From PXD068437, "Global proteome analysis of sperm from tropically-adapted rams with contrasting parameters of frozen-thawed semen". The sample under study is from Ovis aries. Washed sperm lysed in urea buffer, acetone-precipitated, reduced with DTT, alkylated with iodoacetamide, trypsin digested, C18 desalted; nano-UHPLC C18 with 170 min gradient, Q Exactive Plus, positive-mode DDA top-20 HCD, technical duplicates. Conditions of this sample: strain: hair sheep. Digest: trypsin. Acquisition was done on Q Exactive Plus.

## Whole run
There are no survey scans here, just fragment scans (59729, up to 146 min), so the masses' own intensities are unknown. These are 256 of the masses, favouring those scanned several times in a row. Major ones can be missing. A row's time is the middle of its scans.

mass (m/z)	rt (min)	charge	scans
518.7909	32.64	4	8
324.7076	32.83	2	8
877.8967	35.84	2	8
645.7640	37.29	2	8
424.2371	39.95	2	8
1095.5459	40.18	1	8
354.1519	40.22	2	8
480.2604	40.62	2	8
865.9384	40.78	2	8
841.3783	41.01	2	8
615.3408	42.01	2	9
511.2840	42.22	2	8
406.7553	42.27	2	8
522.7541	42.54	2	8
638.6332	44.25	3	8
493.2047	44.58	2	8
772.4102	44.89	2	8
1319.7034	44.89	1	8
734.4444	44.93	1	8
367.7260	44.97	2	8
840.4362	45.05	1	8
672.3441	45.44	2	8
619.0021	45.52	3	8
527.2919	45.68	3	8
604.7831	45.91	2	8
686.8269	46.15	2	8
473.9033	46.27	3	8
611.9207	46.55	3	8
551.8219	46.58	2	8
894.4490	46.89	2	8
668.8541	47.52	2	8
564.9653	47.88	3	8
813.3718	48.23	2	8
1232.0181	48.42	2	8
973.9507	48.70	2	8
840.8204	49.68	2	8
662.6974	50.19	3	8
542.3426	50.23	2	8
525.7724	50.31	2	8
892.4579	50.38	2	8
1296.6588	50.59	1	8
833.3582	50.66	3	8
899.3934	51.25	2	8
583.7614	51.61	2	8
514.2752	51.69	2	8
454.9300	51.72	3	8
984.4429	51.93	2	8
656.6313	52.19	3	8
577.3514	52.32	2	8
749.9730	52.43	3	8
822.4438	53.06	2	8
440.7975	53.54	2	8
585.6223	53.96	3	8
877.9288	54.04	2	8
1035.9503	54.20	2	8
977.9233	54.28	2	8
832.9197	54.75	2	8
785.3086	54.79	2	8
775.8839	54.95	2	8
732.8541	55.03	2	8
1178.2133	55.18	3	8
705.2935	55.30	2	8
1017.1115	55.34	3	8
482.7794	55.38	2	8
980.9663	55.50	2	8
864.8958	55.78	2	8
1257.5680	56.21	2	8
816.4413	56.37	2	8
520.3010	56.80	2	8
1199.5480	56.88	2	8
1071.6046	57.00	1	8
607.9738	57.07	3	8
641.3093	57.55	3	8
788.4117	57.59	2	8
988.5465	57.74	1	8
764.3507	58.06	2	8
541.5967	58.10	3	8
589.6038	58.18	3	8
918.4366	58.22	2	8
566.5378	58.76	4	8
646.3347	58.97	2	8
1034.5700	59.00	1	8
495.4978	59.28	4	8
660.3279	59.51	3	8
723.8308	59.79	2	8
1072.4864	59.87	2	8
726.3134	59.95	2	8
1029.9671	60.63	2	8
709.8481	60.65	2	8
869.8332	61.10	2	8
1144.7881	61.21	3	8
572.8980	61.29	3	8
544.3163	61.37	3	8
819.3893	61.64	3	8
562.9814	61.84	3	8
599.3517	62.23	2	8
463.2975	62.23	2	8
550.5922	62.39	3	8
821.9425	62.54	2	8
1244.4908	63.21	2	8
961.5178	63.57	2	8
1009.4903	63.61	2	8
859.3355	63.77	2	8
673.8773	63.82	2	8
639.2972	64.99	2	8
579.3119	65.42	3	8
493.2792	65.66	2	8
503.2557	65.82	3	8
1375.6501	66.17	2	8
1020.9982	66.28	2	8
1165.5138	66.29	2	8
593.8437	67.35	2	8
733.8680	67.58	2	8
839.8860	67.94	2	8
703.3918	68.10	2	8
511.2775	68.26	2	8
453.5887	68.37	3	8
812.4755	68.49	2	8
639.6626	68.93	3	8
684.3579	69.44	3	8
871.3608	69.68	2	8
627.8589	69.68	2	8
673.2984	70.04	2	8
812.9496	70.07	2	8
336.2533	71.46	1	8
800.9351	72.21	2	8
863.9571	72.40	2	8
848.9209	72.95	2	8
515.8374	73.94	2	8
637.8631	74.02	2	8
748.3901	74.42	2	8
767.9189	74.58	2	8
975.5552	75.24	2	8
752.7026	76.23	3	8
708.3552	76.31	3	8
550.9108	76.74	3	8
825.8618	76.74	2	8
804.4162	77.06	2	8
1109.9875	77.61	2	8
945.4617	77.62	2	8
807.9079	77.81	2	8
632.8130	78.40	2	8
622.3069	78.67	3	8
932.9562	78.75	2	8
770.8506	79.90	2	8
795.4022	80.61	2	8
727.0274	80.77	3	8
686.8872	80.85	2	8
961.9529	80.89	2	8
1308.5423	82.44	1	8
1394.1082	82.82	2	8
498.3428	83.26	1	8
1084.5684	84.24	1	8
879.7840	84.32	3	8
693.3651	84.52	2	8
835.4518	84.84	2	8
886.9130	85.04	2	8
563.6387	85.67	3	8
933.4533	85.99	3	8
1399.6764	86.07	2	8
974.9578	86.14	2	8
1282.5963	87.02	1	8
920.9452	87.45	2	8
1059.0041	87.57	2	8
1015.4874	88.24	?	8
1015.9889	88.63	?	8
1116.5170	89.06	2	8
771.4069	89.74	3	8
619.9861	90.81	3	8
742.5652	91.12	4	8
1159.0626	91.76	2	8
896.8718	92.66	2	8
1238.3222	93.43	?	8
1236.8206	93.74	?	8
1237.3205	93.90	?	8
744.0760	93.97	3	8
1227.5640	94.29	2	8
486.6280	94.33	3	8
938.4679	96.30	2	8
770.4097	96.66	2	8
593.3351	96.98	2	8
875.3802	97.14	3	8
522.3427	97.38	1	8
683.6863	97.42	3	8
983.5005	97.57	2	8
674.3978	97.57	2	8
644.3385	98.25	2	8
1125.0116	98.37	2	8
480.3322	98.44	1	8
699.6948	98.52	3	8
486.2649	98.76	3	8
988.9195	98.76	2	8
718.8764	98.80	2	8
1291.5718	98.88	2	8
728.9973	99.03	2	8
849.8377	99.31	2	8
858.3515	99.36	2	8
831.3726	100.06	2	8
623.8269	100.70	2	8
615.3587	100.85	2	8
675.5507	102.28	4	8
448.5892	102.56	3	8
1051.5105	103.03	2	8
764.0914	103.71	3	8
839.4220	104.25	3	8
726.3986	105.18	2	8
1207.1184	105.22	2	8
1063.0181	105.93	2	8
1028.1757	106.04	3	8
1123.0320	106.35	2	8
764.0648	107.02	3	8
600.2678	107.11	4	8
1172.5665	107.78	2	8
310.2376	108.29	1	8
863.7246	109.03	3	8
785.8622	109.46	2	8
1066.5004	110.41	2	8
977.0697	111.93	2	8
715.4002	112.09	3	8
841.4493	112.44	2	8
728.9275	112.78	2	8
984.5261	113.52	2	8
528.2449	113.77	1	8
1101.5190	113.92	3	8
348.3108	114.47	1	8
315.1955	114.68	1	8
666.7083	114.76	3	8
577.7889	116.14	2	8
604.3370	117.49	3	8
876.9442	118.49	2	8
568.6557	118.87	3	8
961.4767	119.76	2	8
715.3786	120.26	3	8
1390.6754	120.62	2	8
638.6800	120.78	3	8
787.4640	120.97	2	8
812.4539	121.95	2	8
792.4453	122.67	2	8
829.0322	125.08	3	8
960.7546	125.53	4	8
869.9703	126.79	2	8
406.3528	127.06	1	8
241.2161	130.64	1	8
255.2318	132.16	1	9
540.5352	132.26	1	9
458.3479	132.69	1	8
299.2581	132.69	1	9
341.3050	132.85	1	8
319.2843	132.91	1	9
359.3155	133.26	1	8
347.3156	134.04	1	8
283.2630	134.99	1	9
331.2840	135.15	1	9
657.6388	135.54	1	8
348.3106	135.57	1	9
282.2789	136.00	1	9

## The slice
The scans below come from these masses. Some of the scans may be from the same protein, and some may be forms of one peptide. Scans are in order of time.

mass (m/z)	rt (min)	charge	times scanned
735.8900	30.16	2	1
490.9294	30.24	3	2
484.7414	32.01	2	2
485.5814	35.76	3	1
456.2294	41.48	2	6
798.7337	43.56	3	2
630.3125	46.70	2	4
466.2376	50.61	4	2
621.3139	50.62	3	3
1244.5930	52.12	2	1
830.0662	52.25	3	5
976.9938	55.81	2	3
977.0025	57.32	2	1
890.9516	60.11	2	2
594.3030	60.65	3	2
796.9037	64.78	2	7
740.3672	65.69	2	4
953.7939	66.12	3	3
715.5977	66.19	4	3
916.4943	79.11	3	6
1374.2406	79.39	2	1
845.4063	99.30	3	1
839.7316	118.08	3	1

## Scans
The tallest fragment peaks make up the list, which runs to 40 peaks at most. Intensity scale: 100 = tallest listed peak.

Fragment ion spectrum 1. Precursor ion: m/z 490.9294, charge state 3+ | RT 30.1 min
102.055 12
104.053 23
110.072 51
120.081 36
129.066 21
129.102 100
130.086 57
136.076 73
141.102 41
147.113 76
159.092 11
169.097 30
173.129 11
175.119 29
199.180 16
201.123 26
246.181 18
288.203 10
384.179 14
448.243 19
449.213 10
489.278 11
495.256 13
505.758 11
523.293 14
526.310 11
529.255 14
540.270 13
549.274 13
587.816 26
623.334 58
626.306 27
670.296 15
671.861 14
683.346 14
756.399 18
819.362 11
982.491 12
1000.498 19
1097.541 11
Possible identities:
#1 GAPAESC[+57.0215]RPVLSVK	90%
Protein: Stabilizer of axonemal microtubules 1 (JEQ12_009204, A0A836AFM1)
Ions assigned: 147.11 is y1, 246.18 is y2, 523.29 is y9^2, 587.82 is y10^2, 623.33 is y11^2, 671.86 is y12^2, 448.24 is y12^3, 129.07 is b2, 129.10 is y1-H2O, 130.09 is y1-NH3, 102.06 is Imm-E

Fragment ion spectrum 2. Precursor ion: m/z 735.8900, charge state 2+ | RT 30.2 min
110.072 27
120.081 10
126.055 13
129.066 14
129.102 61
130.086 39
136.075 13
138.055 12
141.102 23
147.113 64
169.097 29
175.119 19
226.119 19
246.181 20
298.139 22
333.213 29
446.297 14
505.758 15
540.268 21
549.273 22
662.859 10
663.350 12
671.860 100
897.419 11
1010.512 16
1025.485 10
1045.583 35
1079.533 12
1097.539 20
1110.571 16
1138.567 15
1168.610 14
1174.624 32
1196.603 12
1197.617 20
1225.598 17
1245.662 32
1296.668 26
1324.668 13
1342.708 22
The same neutral mass as scan 1, in a different charge state and at about the same time. Recurring here: scan 1's b2, y1, y2 and y12^2.
Possible identities:
#1 GAPAESC[+57.0215]RPVLSVK	99%
Protein: Stabilizer of axonemal microtubules 1 (JEQ12_009204, A0A836AFM1)
Ions assigned: 147.11 is y1, 246.18 is y2, 333.21 is y3, 446.30 is y4, 1045.58 is y9, 1174.62 is y10, 1245.66 is y11, 1342.71 is y12, 671.86 is y12^2, 129.07 is b2, 226.12 is b3, 1025.49 is b10, 1138.57 is b11, 1225.60 is b12, 1324.67 is b13, 129.10 is y1-H2O, 130.09 is y1-NH3, 662.86 is y12-H2O^2, 663.35 is y12-NH3^2, 1110.57 is a11, 1296.67 is a13, 141.10 is int AP-CO, 169.10 is int AP, 298.14 is int PAE

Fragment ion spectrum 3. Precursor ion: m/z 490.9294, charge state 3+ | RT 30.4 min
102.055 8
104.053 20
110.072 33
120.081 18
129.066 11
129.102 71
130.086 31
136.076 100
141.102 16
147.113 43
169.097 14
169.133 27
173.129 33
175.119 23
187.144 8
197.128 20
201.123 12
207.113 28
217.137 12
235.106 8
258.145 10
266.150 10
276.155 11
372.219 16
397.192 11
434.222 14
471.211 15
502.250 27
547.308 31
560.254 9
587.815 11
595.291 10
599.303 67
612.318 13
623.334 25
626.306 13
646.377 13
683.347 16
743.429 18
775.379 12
The same precursor as scan 1 and at about the same time. The peaks in common include that scan's b2, y1, y10^2 and y11^2.
Possible identities:
#1 GAPAESC[+57.0215]RPVLSVK	90%
Protein: Stabilizer of axonemal microtubules 1 (JEQ12_009204, A0A836AFM1)
Ions assigned: 147.11 is y1, 587.82 is y10^2, 623.33 is y11^2, 129.07 is b2, 129.10 is y1-H2O, 130.09 is y1-NH3, 102.06 is Imm-E

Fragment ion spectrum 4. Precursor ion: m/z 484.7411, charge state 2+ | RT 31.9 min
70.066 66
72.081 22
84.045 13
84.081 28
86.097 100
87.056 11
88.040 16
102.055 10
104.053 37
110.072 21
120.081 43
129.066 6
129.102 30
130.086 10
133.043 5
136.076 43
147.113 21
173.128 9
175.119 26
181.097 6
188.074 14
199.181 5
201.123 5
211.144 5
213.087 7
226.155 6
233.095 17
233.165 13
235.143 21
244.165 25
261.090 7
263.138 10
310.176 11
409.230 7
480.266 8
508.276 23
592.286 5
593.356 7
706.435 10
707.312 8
Possible identities:
#1 MESLPTYK	95%
Protein: Stabilizer of axonemal microtubules 1 (JEQ12_009204, A0A836AFM1)
Ions assigned: 147.11 is y1, 310.18 is y2, 508.28 is y4, 261.09 is b2, 129.10 is y1-H2O, 130.09 is y1-NH3, 233.10 is a2, 173.13 is int SL-CO, 201.12 is int SL, 211.14 is int LP, 70.07 is Imm-P, 84.05 is Imm-E-H2O, 84.08 is Imm-K-NH3, 86.10 is Imm-L/I, 102.06 is Imm-E, 104.05 is Imm-M, 136.08 is Imm-Y

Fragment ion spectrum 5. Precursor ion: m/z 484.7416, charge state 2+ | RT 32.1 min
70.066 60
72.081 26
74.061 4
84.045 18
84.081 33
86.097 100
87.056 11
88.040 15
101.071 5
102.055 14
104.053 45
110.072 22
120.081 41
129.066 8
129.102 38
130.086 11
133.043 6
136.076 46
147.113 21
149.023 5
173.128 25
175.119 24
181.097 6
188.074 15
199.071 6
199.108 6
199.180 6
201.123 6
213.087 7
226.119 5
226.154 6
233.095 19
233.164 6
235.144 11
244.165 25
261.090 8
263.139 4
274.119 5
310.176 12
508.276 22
The same precursor as scan 4 and at about the same time. Shared peaks include scan 4's b2, y1, y2 and y4.
Possible identities:
#1 MESLPTYK	99%
Protein: Stabilizer of axonemal microtubules 1 (JEQ12_009204, A0A836AFM1)
Ions assigned: 147.11 is y1, 310.18 is y2, 508.28 is y4, 261.09 is b2, 129.10 is y1-H2O, 130.09 is y1-NH3, 233.10 is a2, 173.13 is int SL-CO, 181.10 is int PT-H2O, 199.11 is int PT, 201.12 is int SL, 70.07 is Imm-P, 74.06 is Imm-T, 84.05 is Imm-E-H2O, 84.08 is Imm-K-NH3, 86.10 is Imm-L/I, 102.06 is Imm-E, 104.05 is Imm-M, 136.08 is Imm-Y

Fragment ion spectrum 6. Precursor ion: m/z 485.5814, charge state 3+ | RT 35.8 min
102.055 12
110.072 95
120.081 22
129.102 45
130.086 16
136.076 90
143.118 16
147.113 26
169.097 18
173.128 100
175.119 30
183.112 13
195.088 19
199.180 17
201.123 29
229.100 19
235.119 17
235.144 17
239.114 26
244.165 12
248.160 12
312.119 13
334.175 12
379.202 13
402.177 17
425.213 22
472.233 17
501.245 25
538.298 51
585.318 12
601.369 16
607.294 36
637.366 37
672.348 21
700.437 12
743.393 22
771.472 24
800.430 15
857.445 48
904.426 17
Possible identities:
#1 THYVPHLPMMTK	99%
Protein: Stabilizer of axonemal microtubules 1 (JEQ12_009204, A0A836AFM1)
Ions assigned: 147.11 is y1, 248.16 is y2, 379.20 is y3, 607.29 is y5, 239.11 is b2, 402.18 is b3, 501.25 is b4, 129.10 is y1-H2O, 130.09 is y1-NH3, 110.07 is Imm-H, 136.08 is Imm-Y
Apparently also in the isolation window: LGYVIYSR/2 at m/z 485.77, with 175.12 is y1, 334.18 is b3, 425.21 is y3, 538.30 is y4, 637.37 is y5, 800.43 is y6, 857.45 is y7

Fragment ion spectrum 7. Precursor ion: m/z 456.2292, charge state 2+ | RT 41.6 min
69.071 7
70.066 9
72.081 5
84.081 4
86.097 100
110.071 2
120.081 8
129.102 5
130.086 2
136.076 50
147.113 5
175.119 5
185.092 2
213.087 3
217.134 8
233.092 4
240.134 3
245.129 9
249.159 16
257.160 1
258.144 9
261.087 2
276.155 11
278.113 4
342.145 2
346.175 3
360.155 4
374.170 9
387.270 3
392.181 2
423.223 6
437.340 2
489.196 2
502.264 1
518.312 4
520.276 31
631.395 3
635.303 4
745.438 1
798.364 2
Possible identities: no reliable match

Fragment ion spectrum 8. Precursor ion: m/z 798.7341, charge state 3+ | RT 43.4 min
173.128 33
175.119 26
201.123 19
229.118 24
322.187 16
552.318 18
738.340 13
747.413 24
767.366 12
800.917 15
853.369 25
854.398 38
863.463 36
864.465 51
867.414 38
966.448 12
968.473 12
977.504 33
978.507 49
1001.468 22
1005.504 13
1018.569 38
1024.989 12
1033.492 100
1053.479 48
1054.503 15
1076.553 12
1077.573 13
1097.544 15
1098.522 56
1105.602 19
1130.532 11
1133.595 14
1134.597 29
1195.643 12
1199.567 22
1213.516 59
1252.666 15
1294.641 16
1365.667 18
Possible identities:
#1 SLKPARPC[+57.0215]GLDTPFSNTTEFR	90%
Protein: Stabilizer of axonemal microtubules 1 (JEQ12_009204, A0A836AFM1)
Ions assigned: 175.12 is y1, 322.19 is y2, 767.37 is y6, 854.40 is y7, 1001.47 is y8, 1098.52 is y9, 1199.57 is y10, 1033.49 is y18^2, 1097.54 is y19^2, 201.12 is b2, 173.13 is a2

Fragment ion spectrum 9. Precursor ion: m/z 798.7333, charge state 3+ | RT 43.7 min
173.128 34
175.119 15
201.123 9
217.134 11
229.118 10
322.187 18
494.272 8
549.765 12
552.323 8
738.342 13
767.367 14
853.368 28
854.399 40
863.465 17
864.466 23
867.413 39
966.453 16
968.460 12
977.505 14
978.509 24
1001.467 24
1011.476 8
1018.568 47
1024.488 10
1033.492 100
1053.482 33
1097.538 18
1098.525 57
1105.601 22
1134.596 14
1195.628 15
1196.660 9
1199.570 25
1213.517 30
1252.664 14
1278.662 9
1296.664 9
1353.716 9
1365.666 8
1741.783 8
Same precursor as scan 8 and at about the same time. The peaks in common include scan 8's y2, y6, y7, y8, y9, y10, y18^2 and y19^2.
Possible identities:
#1 SLKPARPC[+57.0215]GLDTPFSNTTEFR	99%
Protein: Stabilizer of axonemal microtubules 1 (JEQ12_009204, A0A836AFM1)
Ions assigned: 175.12 is y1, 322.19 is y2, 767.37 is y6, 854.40 is y7, 1001.47 is y8, 1098.53 is y9, 549.77 is y9^2, 1199.57 is y10, 1741.78 is y15, 1033.49 is y18^2, 1097.54 is y19^2, 201.12 is b2, 1195.63 is b11, 1296.66 is b12, 1024.49 is y18-H2O^2, 1278.66 is b12-H2O, 173.13 is a2, 229.12 is int LD

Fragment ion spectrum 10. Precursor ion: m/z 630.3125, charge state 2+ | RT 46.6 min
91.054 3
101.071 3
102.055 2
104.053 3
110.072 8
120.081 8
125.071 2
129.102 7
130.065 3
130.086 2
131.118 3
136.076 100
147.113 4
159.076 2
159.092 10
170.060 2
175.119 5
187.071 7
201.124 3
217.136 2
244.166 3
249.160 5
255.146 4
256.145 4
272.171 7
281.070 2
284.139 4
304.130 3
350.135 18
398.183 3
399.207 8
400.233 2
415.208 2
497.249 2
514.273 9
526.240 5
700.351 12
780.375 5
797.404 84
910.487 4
Possible identities:
#1 ADYLPWNQPR	99%
Protein: Stabilizer of axonemal microtubules 1 (JEQ12_009204, A0A836AFM1)
Ions assigned: 175.12 is y1, 272.17 is y2, 400.23 is y3, 514.27 is y4, 700.35 is y5, 797.40 is y6, 399.21 is y6^2, 910.49 is y7, 187.07 is b2, 350.14 is b3, 255.15 is y2-NH3, 497.25 is y4-NH3, 780.38 is y6-NH3, 159.08 is a2, 256.15 is int PW-CO, 284.14 is int PW, 398.18 is int PWN, 526.24 is int PWNQ, 101.07 is Imm-Q, 136.08 is Imm-Y, 159.09 is Imm-W

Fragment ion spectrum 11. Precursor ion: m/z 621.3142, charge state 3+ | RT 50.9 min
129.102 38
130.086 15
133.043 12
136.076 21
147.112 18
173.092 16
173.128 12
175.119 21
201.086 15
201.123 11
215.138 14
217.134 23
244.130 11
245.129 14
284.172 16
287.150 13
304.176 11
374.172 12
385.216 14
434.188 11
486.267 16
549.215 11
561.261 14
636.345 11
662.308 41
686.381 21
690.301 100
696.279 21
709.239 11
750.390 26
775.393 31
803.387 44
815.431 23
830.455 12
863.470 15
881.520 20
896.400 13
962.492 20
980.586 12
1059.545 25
Possible identities:
#1 FRPC[+57.0215]EIPFESLTTHK	99%
Protein: Stabilizer of axonemal microtubules 1 (JEQ12_009204, A0A836AFM1)
Ions assigned: 147.11 is y1, 284.17 is y2, 385.22 is y3, 486.27 is y4, 686.38 is y6, 815.43 is y7, 962.49 is y8, 1059.55 is y9, 304.18 is b2, 561.26 is b4, 690.30 is b5, 803.39 is b6, 129.10 is y1-H2O, 130.09 is y1-NH3, 287.15 is b2-NH3, 662.31 is a5, 775.39 is a6, 173.13 is int SL-CO, 201.12 is int SL, 215.14 is int LT, 217.13 is int PF-CO, 245.13 is int PF, 374.17 is int PFE, 133.04 is Imm-C(cam)

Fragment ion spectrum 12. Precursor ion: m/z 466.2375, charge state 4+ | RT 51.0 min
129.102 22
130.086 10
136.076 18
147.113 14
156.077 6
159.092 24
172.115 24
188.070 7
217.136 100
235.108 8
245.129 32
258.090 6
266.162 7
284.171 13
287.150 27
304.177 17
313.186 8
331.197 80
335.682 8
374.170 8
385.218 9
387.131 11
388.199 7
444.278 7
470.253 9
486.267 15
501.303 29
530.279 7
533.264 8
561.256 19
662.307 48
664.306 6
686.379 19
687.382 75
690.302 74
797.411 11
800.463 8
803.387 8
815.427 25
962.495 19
The same neutral mass as scan 11, in a different charge state and at about the same time. Recurring here: scan 11's b6, y1, y2, y3, y4, y6, y7 and y8.
Possible identities:
#1 FRPC[+57.0215]EIPFESLTTHK	99%
Protein: Stabilizer of axonemal microtubules 1 (JEQ12_009204, A0A836AFM1)
Ions assigned: 147.11 is y1, 284.17 is y2, 385.22 is y3, 486.27 is y4, 686.38 is y6, 815.43 is y7, 962.50 is y8, 530.28 is y9^2, 304.18 is b2, 561.26 is b4, 690.30 is b5, 803.39 is b6, 129.10 is y1-H2O, 130.09 is y1-NH3, 266.16 is y2-H2O, 797.41 is y7-H2O, 287.15 is b2-NH3, 533.26 is a4, 662.31 is a5, 374.17 is int PFE, 387.13 is int PC[+57.0215]E

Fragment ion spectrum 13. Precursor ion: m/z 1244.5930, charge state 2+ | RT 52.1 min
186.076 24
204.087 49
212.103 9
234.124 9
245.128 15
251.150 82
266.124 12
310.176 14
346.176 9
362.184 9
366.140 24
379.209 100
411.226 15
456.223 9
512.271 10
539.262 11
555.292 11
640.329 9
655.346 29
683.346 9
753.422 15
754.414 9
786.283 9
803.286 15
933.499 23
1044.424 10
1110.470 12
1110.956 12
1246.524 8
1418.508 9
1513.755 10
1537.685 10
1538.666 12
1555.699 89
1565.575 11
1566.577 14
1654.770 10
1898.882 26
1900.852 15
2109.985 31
Possible identities:
#1 IHQPNPFVPSEENMDLQTTYK	99%
Protein: Stabilizer of axonemal microtubules 1 (JEQ12_009204, A0A836AFM1)
Ions assigned: 310.18 is y2, 411.23 is y3, 512.27 is y4, 640.33 is y5, 753.42 is y6, 1555.70 is y13, 1654.77 is y14, 1898.88 is y16, 2109.99 is y18, 251.15 is b2, 379.21 is b3, 933.50 is b8, 1537.69 is y13-H2O, 1538.67 is y13-NH3, 362.18 is b3-NH3, 212.10 is int PN, 245.13 is int PF, 266.12 is int HQ, 456.22 is int PNPF, 555.29 is int PNPFV

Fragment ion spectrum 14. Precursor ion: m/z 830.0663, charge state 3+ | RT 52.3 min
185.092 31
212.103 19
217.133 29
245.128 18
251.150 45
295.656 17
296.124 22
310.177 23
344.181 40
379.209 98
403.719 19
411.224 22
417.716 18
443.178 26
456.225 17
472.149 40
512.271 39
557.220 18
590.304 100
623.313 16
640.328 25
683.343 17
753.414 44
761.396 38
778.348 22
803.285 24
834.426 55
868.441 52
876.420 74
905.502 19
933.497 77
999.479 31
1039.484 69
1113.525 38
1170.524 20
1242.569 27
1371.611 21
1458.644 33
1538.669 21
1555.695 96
Same neutral mass as scan 13, at another charge and at about the same time. Recurring here: that scan's b3, b8, y2, y3, y4, y5, y6 and y13.
Possible identities:
#1 IHQPNPFVPSEENMDLQTTYK	99%
Protein: Stabilizer of axonemal microtubules 1 (JEQ12_009204, A0A836AFM1)
Ions assigned: 310.18 is y2, 411.22 is y3, 512.27 is y4, 640.33 is y5, 753.41 is y6, 868.44 is y7, 999.48 is y8, 1113.53 is y9, 1242.57 is y10, 1371.61 is y11, 1458.64 is y12, 1555.70 is y13, 778.35 is y13^2, 251.15 is b2, 379.21 is b3, 590.30 is b5, 295.66 is b5^2, 344.18 is b6^2, 834.43 is b7, 417.72 is b7^2, 933.50 is b8, 1039.48 is b18^2, 1538.67 is y13-NH3, 905.50 is a8, 185.09 is int PS, 212.10 is int PN, 217.13 is int PF-CO, 245.13 is int PF, 443.18 is int PSEE, 456.23 is int PNPF, 557.22 is int PSEEN

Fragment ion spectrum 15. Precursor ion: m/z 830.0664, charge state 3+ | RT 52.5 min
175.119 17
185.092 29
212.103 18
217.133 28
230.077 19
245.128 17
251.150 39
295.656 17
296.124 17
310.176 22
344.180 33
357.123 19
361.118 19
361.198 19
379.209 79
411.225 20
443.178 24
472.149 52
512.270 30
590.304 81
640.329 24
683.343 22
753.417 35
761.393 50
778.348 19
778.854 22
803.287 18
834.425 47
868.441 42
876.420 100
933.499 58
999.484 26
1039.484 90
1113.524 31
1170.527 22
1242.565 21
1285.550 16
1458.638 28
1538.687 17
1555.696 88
The same precursor as scan 14 and at about the same time. Shared peaks include that scan's y6, y7, y8, y9, y10, y12, y13 and y13^2.
Possible identities:
#1 IHQPNPFVPSEENMDLQTTYK	99%
Protein: Stabilizer of axonemal microtubules 1 (JEQ12_009204, A0A836AFM1)
Ions assigned: 310.18 is y2, 411.23 is y3, 512.27 is y4, 640.33 is y5, 753.42 is y6, 868.44 is y7, 999.48 is y8, 1113.52 is y9, 1242.57 is y10, 1458.64 is y12, 1555.70 is y13, 778.35 is y13^2, 251.15 is b2, 379.21 is b3, 590.30 is b5, 295.66 is b5^2, 344.18 is b6^2, 834.43 is b7, 933.50 is b8, 1039.48 is b18^2, 361.20 is b3-H2O, 185.09 is int PS, 212.10 is int PN, 217.13 is int PF-CO, 245.13 is int PF, 361.12 is int NMD, 443.18 is int PSEE, 778.85 is y13^2+i

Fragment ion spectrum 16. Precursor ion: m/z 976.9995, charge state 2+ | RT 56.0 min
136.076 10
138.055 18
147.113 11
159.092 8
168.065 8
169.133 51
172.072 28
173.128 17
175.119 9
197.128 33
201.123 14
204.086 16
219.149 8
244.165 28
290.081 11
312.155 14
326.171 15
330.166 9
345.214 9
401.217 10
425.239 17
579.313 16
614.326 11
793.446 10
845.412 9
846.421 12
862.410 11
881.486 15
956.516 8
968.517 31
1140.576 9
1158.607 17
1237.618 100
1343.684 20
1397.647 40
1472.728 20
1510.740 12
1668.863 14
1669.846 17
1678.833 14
Possible identities:
#1 GNIPVEGQTTYTISFTPK	99%
Protein: Stabilizer of axonemal microtubules 1 (JEQ12_009204, A0A836AFM1)
Ions assigned: 147.11 is y1, 244.17 is y2, 345.21 is y3, 579.31 is y5, 793.45 is y7, 956.52 is y8, 1158.61 is y10, 1343.68 is y12, 1472.73 is y13, 1668.86 is y15, 172.07 is b2, 326.17 is int PVE, 136.08 is Imm-Y
Apparently also in the isolation window: ELSLLC[+57.0215]PGDSPAVAAAPER/2 at m/z 976.99, with 175.12 is y1, 330.17 is b3, 401.22 is y3, 614.33 is y6, 881.49 is y9, 968.52 is y10, 1237.62 is y13, 1397.65 is y14, 1510.74 is y15

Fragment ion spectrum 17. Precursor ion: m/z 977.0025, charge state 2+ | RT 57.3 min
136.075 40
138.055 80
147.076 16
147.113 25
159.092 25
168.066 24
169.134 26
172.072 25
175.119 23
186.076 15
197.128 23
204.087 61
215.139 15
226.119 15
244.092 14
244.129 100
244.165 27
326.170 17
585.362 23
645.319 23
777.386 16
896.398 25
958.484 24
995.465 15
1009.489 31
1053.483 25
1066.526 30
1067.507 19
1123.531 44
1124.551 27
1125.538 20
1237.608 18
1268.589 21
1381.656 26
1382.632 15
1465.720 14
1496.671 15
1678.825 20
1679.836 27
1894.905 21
Same precursor as scan 16. Shared peaks include that scan's b2, y1 and y2.
Possible identities:
#1 GNIPVEGQTTYTISFTPK	60%
Protein: Stabilizer of axonemal microtubules 1 (JEQ12_009204, A0A836AFM1), if the peptide is right
Ions assigned: 147.11 is y1, 244.17 is y2, 172.07 is b2, 777.39 is b8-H2O, 136.08 is Imm-Y

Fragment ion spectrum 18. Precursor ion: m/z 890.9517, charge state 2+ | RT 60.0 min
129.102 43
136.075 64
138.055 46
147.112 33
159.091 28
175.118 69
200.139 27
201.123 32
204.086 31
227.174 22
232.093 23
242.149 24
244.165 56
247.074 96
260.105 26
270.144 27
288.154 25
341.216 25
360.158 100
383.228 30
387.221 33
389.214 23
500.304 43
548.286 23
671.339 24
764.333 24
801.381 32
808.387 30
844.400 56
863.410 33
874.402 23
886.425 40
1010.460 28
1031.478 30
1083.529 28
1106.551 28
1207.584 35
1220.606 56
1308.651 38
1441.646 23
Possible identities:
#1 MDLLTTVQAHYTYPK	99%
Protein: Stabilizer of axonemal microtubules 1 (JEQ12_009204, A0A836AFM1)
Ions assigned: 147.11 is y1, 244.17 is y2, 671.34 is y5, 1106.55 is y9, 1308.65 is y11, 247.07 is b2, 360.16 is b3, 129.10 is y1-H2O, 389.21 is y3-H2O, 136.08 is Imm-Y

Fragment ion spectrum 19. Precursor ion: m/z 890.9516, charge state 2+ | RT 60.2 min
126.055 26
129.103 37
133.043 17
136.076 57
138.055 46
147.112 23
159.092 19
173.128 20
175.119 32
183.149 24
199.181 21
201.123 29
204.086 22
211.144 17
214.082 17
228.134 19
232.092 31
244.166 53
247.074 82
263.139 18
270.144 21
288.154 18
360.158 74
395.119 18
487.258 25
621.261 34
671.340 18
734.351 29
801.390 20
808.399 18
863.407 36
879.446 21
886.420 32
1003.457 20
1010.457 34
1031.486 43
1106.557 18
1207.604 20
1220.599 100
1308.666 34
The same precursor as scan 18 and at about the same time. The peaks in common include scan 18's b2, b3, y1, y2, y5, y9 and y11.
Possible identities:
#1 MDLLTTVQAHYTYPK	99%
Protein: Stabilizer of axonemal microtubules 1 (JEQ12_009204, A0A836AFM1)
Ions assigned: 147.11 is y1, 244.17 is y2, 671.34 is y5, 808.40 is y6, 1106.56 is y9, 1207.60 is y10, 1308.67 is y11, 247.07 is b2, 360.16 is b3, 129.10 is y1-H2O, 136.08 is Imm-Y
Apparently also in the isolation window: SGSLSEPIFELC[+57.0215]GADAK/2 at m/z 890.92, with 232.09 is b3, 621.26 is y6, 734.35 is y7, 1010.46 is y9, 1220.60 is y11

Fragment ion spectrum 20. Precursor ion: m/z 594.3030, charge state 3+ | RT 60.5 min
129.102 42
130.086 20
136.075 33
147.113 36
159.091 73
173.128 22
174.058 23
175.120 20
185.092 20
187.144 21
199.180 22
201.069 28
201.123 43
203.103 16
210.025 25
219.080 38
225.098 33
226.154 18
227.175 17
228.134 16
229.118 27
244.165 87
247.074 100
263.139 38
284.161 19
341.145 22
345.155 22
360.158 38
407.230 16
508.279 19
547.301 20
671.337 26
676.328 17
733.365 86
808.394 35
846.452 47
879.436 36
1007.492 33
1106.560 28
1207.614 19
Same neutral mass as scan 19, at another charge and at about the same time. The peaks in common include that scan's b2, b3, y1, y2, y5, y6, y9 and y10.
Possible identities:
#1 MDLLTTVQAHYTYPK	99%
Protein: Stabilizer of axonemal microtubules 1 (JEQ12_009204, A0A836AFM1)
Ions assigned: 147.11 is y1, 244.17 is y2, 407.23 is y3, 508.28 is y4, 671.34 is y5, 808.39 is y6, 879.44 is y7, 1007.49 is y8, 1106.56 is y9, 1207.61 is y10, 247.07 is b2, 360.16 is b3, 129.10 is y1-H2O, 130.09 is y1-NH3, 226.15 is y2-H2O, 219.08 is a2, 173.13 is int TV-CO, 185.09 is int TT-H2O, 199.18 is int LL-CO, 201.12 is int TV, 203.10 is int TT, 227.18 is int LL, 228.13 is int VQ, 229.12 is int DL, 136.08 is Imm-Y

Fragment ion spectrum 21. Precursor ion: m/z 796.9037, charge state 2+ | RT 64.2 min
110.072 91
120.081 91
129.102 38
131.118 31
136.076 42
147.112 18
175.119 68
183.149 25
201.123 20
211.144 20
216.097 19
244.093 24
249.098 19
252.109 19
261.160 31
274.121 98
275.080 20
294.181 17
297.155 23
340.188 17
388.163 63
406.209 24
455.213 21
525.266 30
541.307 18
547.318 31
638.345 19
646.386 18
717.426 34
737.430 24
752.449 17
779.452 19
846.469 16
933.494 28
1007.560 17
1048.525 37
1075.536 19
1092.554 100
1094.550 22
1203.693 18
Possible identities:
#1 LC[+57.0215]NIPLEDLTNYK	99%
Protein: Stabilizer of axonemal microtubules 1 (JEQ12_009204, A0A836AFM1)
Ions assigned: 147.11 is y1, 525.27 is y4, 638.35 is y5, 1092.55 is y9, 274.12 is b2, 388.16 is b3, 129.10 is y1-H2O, 406.21 is y3-H2O, 1075.54 is y9-NH3, 340.19 is int PLE, 455.21 is int PLED, 136.08 is Imm-Y

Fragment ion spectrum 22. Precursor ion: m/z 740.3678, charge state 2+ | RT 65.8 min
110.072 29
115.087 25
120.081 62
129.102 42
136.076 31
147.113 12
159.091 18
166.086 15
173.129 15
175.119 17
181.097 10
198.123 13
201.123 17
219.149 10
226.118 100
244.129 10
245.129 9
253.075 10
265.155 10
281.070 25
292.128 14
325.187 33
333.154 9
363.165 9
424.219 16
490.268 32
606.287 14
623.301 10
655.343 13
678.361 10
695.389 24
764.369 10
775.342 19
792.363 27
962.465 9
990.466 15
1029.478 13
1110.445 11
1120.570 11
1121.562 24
Possible identities:
#1 DKYQAWPTPQVF	99%
Protein: Stabilizer of axonemal microtubules 1 (JEQ12_009204, A0A836AFM1)
Ions assigned: 166.09 is y1, 265.16 is y2, 490.27 is y4, 244.13 is b2, 606.29 is b5, 792.36 is b6, 990.47 is b8, 226.12 is b2-H2O, 775.34 is b6-NH3, 764.37 is a6, 962.47 is a8, 292.13 is int YQ, 325.19 is int PQV, 363.17 is int YQA, 424.22 is int PTPQ, 120.08 is Imm-F, 136.08 is Imm-Y, 159.09 is Imm-W

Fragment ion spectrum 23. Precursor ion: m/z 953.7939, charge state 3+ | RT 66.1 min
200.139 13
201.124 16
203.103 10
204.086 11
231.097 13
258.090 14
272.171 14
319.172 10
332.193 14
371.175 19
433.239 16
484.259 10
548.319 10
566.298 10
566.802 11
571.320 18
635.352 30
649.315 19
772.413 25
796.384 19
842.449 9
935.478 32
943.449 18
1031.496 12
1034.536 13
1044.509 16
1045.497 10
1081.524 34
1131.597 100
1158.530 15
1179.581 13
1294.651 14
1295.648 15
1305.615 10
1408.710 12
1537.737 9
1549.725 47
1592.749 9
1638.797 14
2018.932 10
Possible identities:
#1 TEKPC[+57.0215]LLSEYTENYPVYHSYLPR	99%
Protein: Stabilizer of axonemal microtubules 1 (JEQ12_009204, A0A836AFM1)
Ions assigned: 272.17 is y2, 548.32 is y4, 635.35 is y5, 772.41 is y6, 935.48 is y7, 1034.54 is y8, 1131.60 is y9, 566.30 is y9^2, 1294.65 is y10, 1408.71 is y11, 1537.74 is y12, 1638.80 is y13, 231.10 is b2, 842.45 is b7, 1305.62 is b11-NH3, 203.10 is a2, 201.12 is int LS, 258.09 is int PC[+57.0215], 371.18 is int PC[+57.0215]L, 484.26 is int PC[+57.0215]LL, 566.80 is y9^2+i, 1295.65 is y10+i

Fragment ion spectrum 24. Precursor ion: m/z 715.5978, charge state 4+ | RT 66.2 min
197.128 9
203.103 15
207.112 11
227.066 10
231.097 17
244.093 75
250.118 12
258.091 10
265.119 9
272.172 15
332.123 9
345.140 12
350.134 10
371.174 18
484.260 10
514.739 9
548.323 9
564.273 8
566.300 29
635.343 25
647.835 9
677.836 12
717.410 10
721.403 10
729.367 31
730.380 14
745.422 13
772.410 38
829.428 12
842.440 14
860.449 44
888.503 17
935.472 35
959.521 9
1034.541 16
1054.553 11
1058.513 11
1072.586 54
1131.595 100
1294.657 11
Same neutral mass as scan 23, at another charge and at about the same time. The peaks in common include scan 23's y2, y4, y6, y7, y8, y9, y9^2 and y10.
Possible identities:
#1 TEKPC[+57.0215]LLSEYTENYPVYHSYLPR	99%
Protein: Stabilizer of axonemal microtubules 1 (JEQ12_009204, A0A836AFM1)
Ions assigned: 272.17 is y2, 548.32 is y4, 772.41 is y6, 935.47 is y7, 1034.54 is y8, 1131.60 is y9, 566.30 is y9^2, 1294.66 is y10, 647.84 is y10^2, 231.10 is b2, 842.44 is b7, 1058.51 is b9, 203.10 is a2, 197.13 is int PV, 244.09 is int EN, 258.09 is int PC[+57.0215], 265.12 is int YT, 345.14 is int TEN, 371.17 is int PC[+57.0215]L, 484.26 is int PC[+57.0215]LL

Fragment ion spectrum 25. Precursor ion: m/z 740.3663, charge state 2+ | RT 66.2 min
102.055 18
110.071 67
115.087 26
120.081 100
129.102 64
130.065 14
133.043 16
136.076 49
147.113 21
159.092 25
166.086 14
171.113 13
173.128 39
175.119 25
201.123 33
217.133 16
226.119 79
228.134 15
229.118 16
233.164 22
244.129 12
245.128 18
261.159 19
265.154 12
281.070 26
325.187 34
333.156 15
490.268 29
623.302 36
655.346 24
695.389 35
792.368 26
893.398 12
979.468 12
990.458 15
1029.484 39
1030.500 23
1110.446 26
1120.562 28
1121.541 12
The same precursor as scan 22 and at about the same time. Recurring here: scan 22's b2, b6, b8, y1, y2 and y4.
Possible identities:
#1 DKYQAWPTPQVF	75%
Protein: Stabilizer of axonemal microtubules 1 (JEQ12_009204, A0A836AFM1), if the peptide is right
Ions assigned: 166.09 is y1, 265.15 is y2, 490.27 is y4, 244.13 is b2, 792.37 is b6, 990.46 is b8, 226.12 is b2-H2O, 325.19 is int PQV, 120.08 is Imm-F, 136.08 is Imm-Y, 159.09 is Imm-W

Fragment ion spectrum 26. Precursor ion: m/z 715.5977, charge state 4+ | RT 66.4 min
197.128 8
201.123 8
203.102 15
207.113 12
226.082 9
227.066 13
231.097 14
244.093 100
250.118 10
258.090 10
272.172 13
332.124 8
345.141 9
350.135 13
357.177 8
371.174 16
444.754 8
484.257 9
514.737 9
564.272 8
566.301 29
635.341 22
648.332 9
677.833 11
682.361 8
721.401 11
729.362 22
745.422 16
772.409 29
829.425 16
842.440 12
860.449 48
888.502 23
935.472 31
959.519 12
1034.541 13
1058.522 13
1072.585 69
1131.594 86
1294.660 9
The same precursor as scan 24 and at about the same time. The peaks in common include scan 24's b9, y2, y6, y7, y8, y9, y9^2 and y10.
Possible identities:
#1 TEKPC[+57.0215]LLSEYTENYPVYHSYLPR	99%
Protein: Stabilizer of axonemal microtubules 1 (JEQ12_009204, A0A836AFM1)
Ions assigned: 272.17 is y2, 772.41 is y6, 935.47 is y7, 1034.54 is y8, 1131.59 is y9, 566.30 is y9^2, 1294.66 is y10, 231.10 is b2, 729.36 is b6, 842.44 is b7, 1058.52 is b9, 203.10 is a2, 345.14 is int TEN, 371.17 is int PC[+57.0215]L, 484.26 is int PC[+57.0215]LL

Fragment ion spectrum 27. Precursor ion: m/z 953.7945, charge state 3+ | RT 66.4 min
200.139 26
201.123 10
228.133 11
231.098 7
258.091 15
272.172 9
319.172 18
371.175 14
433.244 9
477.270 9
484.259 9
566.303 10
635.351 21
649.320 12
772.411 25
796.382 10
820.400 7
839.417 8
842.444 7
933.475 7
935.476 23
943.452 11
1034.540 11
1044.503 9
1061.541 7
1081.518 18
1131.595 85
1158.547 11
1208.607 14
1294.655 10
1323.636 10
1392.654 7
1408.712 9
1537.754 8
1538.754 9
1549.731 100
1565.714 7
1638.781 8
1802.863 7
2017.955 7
Same neutral mass as scan 26, in a different charge state and at about the same time. Shared peaks include scan 26's b7, y2, y6, y7, y8, y9, y9^2 and y10.
Possible identities:
#1 TEKPC[+57.0215]LLSEYTENYPVYHSYLPR	99%
Protein: Stabilizer of axonemal microtubules 1 (JEQ12_009204, A0A836AFM1)
Ions assigned: 272.17 is y2, 635.35 is y5, 772.41 is y6, 935.48 is y7, 1034.54 is y8, 1131.60 is y9, 566.30 is y9^2, 1294.66 is y10, 1408.71 is y11, 1537.75 is y12, 1638.78 is y13, 2017.96 is y16, 231.10 is b2, 842.44 is b7, 1565.71 is b13, 201.12 is int LS, 258.09 is int PC[+57.0215], 371.18 is int PC[+57.0215]L, 484.26 is int PC[+57.0215]LL, 1538.75 is y12+i
Apparently also in the isolation window: NLKPEDFQLLC[+57.0215]LDGSR/2 at m/z 952.98, with 228.13 is b2, 319.17 is y3, 820.40 is y7, 1061.54 is y9, 1208.61 is y10, 1323.64 is y11, 1549.73 is y13

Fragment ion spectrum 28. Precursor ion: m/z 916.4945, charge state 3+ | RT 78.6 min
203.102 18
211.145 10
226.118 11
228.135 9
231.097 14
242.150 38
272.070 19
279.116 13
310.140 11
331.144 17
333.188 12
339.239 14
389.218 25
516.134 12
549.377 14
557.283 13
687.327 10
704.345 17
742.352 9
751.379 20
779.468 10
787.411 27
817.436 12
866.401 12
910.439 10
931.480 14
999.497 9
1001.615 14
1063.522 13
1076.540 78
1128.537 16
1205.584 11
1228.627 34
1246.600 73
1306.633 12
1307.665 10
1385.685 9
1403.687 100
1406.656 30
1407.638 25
Possible identities:
#1 TEPIKPIPQLNLPTEPLDC[+57.0215]LTTTR	90%
Protein: Stabilizer of axonemal microtubules 1 (JEQ12_009204, A0A836AFM1)
Ions assigned: 751.38 is y6, 866.40 is y7, 1076.54 is y9, 1205.58 is y10, 1306.63 is y11, 1403.69 is y12, 231.10 is b2, 779.47 is b7, 1385.69 is y12-H2O, 310.14 is b3-H2O, 203.10 is a2, 339.24 is int PIK, 549.38 is int PIKPI

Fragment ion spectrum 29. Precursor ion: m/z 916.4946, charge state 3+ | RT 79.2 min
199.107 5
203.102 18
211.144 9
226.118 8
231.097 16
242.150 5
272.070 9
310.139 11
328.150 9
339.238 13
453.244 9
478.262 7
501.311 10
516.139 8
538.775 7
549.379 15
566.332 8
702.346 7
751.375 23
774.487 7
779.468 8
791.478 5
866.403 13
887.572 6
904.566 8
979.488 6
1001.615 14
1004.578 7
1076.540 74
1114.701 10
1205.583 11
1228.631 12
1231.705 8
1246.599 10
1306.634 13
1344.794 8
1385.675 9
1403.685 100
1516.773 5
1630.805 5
Same precursor as scan 28. Recurring here: that scan's b2, b7, y6, y7, y9, y10, y11 and y12.
Possible identities:
#1 TEPIKPIPQLNLPTEPLDC[+57.0215]LTTTR	99%
Protein: Stabilizer of axonemal microtubules 1 (JEQ12_009204, A0A836AFM1)
Ions assigned: 478.26 is y4, 751.38 is y6, 866.40 is y7, 979.49 is y8, 1076.54 is y9, 538.78 is y9^2, 1205.58 is y10, 1306.63 is y11, 1403.69 is y12, 702.35 is y12^2, 1516.77 is y13, 1630.81 is y14, 231.10 is b2, 328.15 is b3, 779.47 is b7, 1004.58 is b9, 1231.71 is b11, 1344.79 is b12, 1385.68 is y12-H2O, 310.14 is b3-H2O, 203.10 is a2, 199.11 is int PT, 211.14 is int PI, 226.12 is int PQ, 242.15 is int QL, 339.24 is int PIK, 453.24 is int PQLN, 549.38 is int PIKPI, 566.33 is int PQLNL

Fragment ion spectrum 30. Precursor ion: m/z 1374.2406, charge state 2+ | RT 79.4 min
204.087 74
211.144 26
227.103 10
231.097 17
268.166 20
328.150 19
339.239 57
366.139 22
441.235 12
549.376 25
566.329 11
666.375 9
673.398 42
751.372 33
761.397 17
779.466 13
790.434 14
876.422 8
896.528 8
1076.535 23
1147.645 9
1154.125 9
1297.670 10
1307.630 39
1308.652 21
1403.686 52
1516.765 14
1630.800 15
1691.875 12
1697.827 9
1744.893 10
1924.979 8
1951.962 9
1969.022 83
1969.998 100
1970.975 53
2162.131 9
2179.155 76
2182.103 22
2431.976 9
The same neutral mass as scan 29, at another charge and at about the same time. Shared peaks include that scan's b2, b3, b7, y6, y9, y12, y13 and y14.
Possible identities:
#1 TEPIKPIPQLNLPTEPLDC[+57.0215]LTTTR	90%
Protein: Stabilizer of axonemal microtubules 1 (JEQ12_009204, A0A836AFM1)
Ions assigned: 751.37 is y6, 1076.54 is y9, 1403.69 is y12, 1516.77 is y13, 1630.80 is y14, 1969.02 is y17, 2179.16 is y19, 1154.13 is y20^2, 231.10 is b2, 328.15 is b3, 441.24 is b4, 666.38 is b6, 779.47 is b7, 1951.96 is y17-NH3, 2162.13 is y19-NH3, 339.24 is int PIK, 549.38 is int PIKPI, 566.33 is int PQLNL

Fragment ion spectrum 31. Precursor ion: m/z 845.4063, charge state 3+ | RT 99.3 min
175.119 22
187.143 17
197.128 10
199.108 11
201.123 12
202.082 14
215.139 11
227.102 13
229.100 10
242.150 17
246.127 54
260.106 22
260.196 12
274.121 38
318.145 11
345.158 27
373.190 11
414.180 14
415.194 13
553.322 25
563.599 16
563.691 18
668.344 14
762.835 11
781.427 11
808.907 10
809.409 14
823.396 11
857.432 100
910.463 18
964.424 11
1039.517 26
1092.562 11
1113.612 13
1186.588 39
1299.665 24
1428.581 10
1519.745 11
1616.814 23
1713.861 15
Possible identities:
#1 C[+57.0215]LASYPEPPGYIFEEIDALGHR	99%
Protein: Stabilizer of axonemal microtubules 1 (JEQ12_009204, A0A836AFM1)
Ions assigned: 175.12 is y1, 553.32 is y5, 668.34 is y6, 781.43 is y7, 910.46 is y8, 1039.52 is y9, 1186.59 is y10, 1299.67 is y11, 1519.75 is y13, 1616.81 is y14, 808.91 is y14^2, 1713.86 is y15, 857.43 is y15^2, 274.12 is b2, 345.16 is b3, 414.18 is b4-H2O, 246.13 is a2, 199.11 is int PE-CO, 227.10 is int PE, 242.15 is int ALG, 318.15 is int PGY, 415.19 is int PPGY, 809.41 is y14^2+i

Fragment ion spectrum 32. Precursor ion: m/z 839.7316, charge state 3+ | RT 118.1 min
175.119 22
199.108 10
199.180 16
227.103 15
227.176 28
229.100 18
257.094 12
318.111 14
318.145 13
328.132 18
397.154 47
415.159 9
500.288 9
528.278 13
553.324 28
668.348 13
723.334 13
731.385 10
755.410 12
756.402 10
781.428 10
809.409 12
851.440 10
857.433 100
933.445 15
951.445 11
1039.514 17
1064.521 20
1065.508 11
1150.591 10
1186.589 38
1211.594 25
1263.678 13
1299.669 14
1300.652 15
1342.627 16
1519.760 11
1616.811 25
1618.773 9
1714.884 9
Compared with scan 31, this peptide measures about 17.02 Da lighter. Recurring here: scan 31's y6, y7, y9, y10, y11, y13, y14 and y15^2. Moved by the same mass: scan 31's b2 to 257.09, b3 to 328.13.
Possible identities:
#1 C[+39.9949]LASYPEPPGYIFEEIDALGHR	75%
Protein: Stabilizer of axonemal microtubules 1 (JEQ12_009204, A0A836AFM1), if the peptide is right
Ions assigned: 175.12 is y1, 553.32 is y5, 668.35 is y6, 781.43 is y7, 1039.51 is y9, 1186.59 is y10, 1299.67 is y11, 1519.76 is y13, 1616.81 is y14, 857.43 is y15^2, 257.09 is b2, 328.13 is b3, 415.16 is b4, 397.15 is b4-H2O, 229.10 is a2, 199.11 is int PE-CO, 227.10 is int PE, 318.15 is int PGY, 528.28 is int PPGYI

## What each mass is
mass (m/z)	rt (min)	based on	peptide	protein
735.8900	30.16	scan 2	GAPAESC[+57.0215]RPVLSVK	Stabilizer of axonemal microtubules 1 (A0A836AFM1)
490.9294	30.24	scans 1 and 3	GAPAESC[+57.0215]RPVLSVK	Stabilizer of axonemal microtubules 1 (A0A836AFM1)
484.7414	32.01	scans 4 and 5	MESLPTYK	Stabilizer of axonemal microtubules 1 (A0A836AFM1)
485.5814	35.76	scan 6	THYVPHLPMMTK	Stabilizer of axonemal microtubules 1 (A0A836AFM1)
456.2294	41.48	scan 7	unknown	-
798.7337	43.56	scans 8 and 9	SLKPARPC[+57.0215]GLDTPFSNTTEFR	Stabilizer of axonemal microtubules 1 (A0A836AFM1)
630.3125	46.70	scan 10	ADYLPWNQPR	Stabilizer of axonemal microtubules 1 (A0A836AFM1)
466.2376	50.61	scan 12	FRPC[+57.0215]EIPFESLTTHK	Stabilizer of axonemal microtubules 1 (A0A836AFM1)
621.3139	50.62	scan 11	FRPC[+57.0215]EIPFESLTTHK	Stabilizer of axonemal microtubules 1 (A0A836AFM1)
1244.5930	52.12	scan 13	IHQPNPFVPSEENMDLQTTYK	Stabilizer of axonemal microtubules 1 (A0A836AFM1)
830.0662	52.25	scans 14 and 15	IHQPNPFVPSEENMDLQTTYK	Stabilizer of axonemal microtubules 1 (A0A836AFM1)
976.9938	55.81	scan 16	GNIPVEGQTTYTISFTPK	Stabilizer of axonemal microtubules 1 (A0A836AFM1)
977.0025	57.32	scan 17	GNIPVEGQTTYTISFTPK (uncertain)	Stabilizer of axonemal microtubules 1 (A0A836AFM1), if the peptide is right
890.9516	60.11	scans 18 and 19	MDLLTTVQAHYTYPK	Stabilizer of axonemal microtubules 1 (A0A836AFM1)
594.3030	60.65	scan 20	MDLLTTVQAHYTYPK	Stabilizer of axonemal microtubules 1 (A0A836AFM1)
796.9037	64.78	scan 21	LC[+57.0215]NIPLEDLTNYK	Stabilizer of axonemal microtubules 1 (A0A836AFM1)
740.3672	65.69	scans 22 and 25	DKYQAWPTPQVF	Stabilizer of axonemal microtubules 1 (A0A836AFM1)
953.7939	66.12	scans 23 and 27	TEKPC[+57.0215]LLSEYTENYPVYHSYLPR	Stabilizer of axonemal microtubules 1 (A0A836AFM1)
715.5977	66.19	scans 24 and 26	TEKPC[+57.0215]LLSEYTENYPVYHSYLPR	Stabilizer of axonemal microtubules 1 (A0A836AFM1)
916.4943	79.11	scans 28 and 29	TEPIKPIPQLNLPTEPLDC[+57.0215]LTTTR	Stabilizer of axonemal microtubules 1 (A0A836AFM1)
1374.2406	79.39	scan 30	TEPIKPIPQLNLPTEPLDC[+57.0215]LTTTR	Stabilizer of axonemal microtubules 1 (A0A836AFM1)
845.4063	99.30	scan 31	C[+57.0215]LASYPEPPGYIFEEIDALGHR	Stabilizer of axonemal microtubules 1 (A0A836AFM1)
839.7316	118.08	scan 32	C[+39.9949]LASYPEPPGYIFEEIDALGHR (uncertain)	Stabilizer of axonemal microtubules 1 (A0A836AFM1), if the peptide is right

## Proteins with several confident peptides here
- Scans 1, 2, 3, 4, 5, 6, 8, 9, 10, 11, 12, 13, 14, 15, 16, 18, 19, 20, 21, 22, 23, 24, 26, 27, 28, 29, 30 and 31: 14 peptides of Stabilizer of axonemal microtubules 1 (JEQ12_009204, A0A836AFM1). These scans cover residues 31-53, 89-109, 136-153, 199-211, 230-244, 257-289, 303-331, 354-389, 400-417 and 422-443 of its 476 residues. Scans 17, 25 and 32 may belong here too.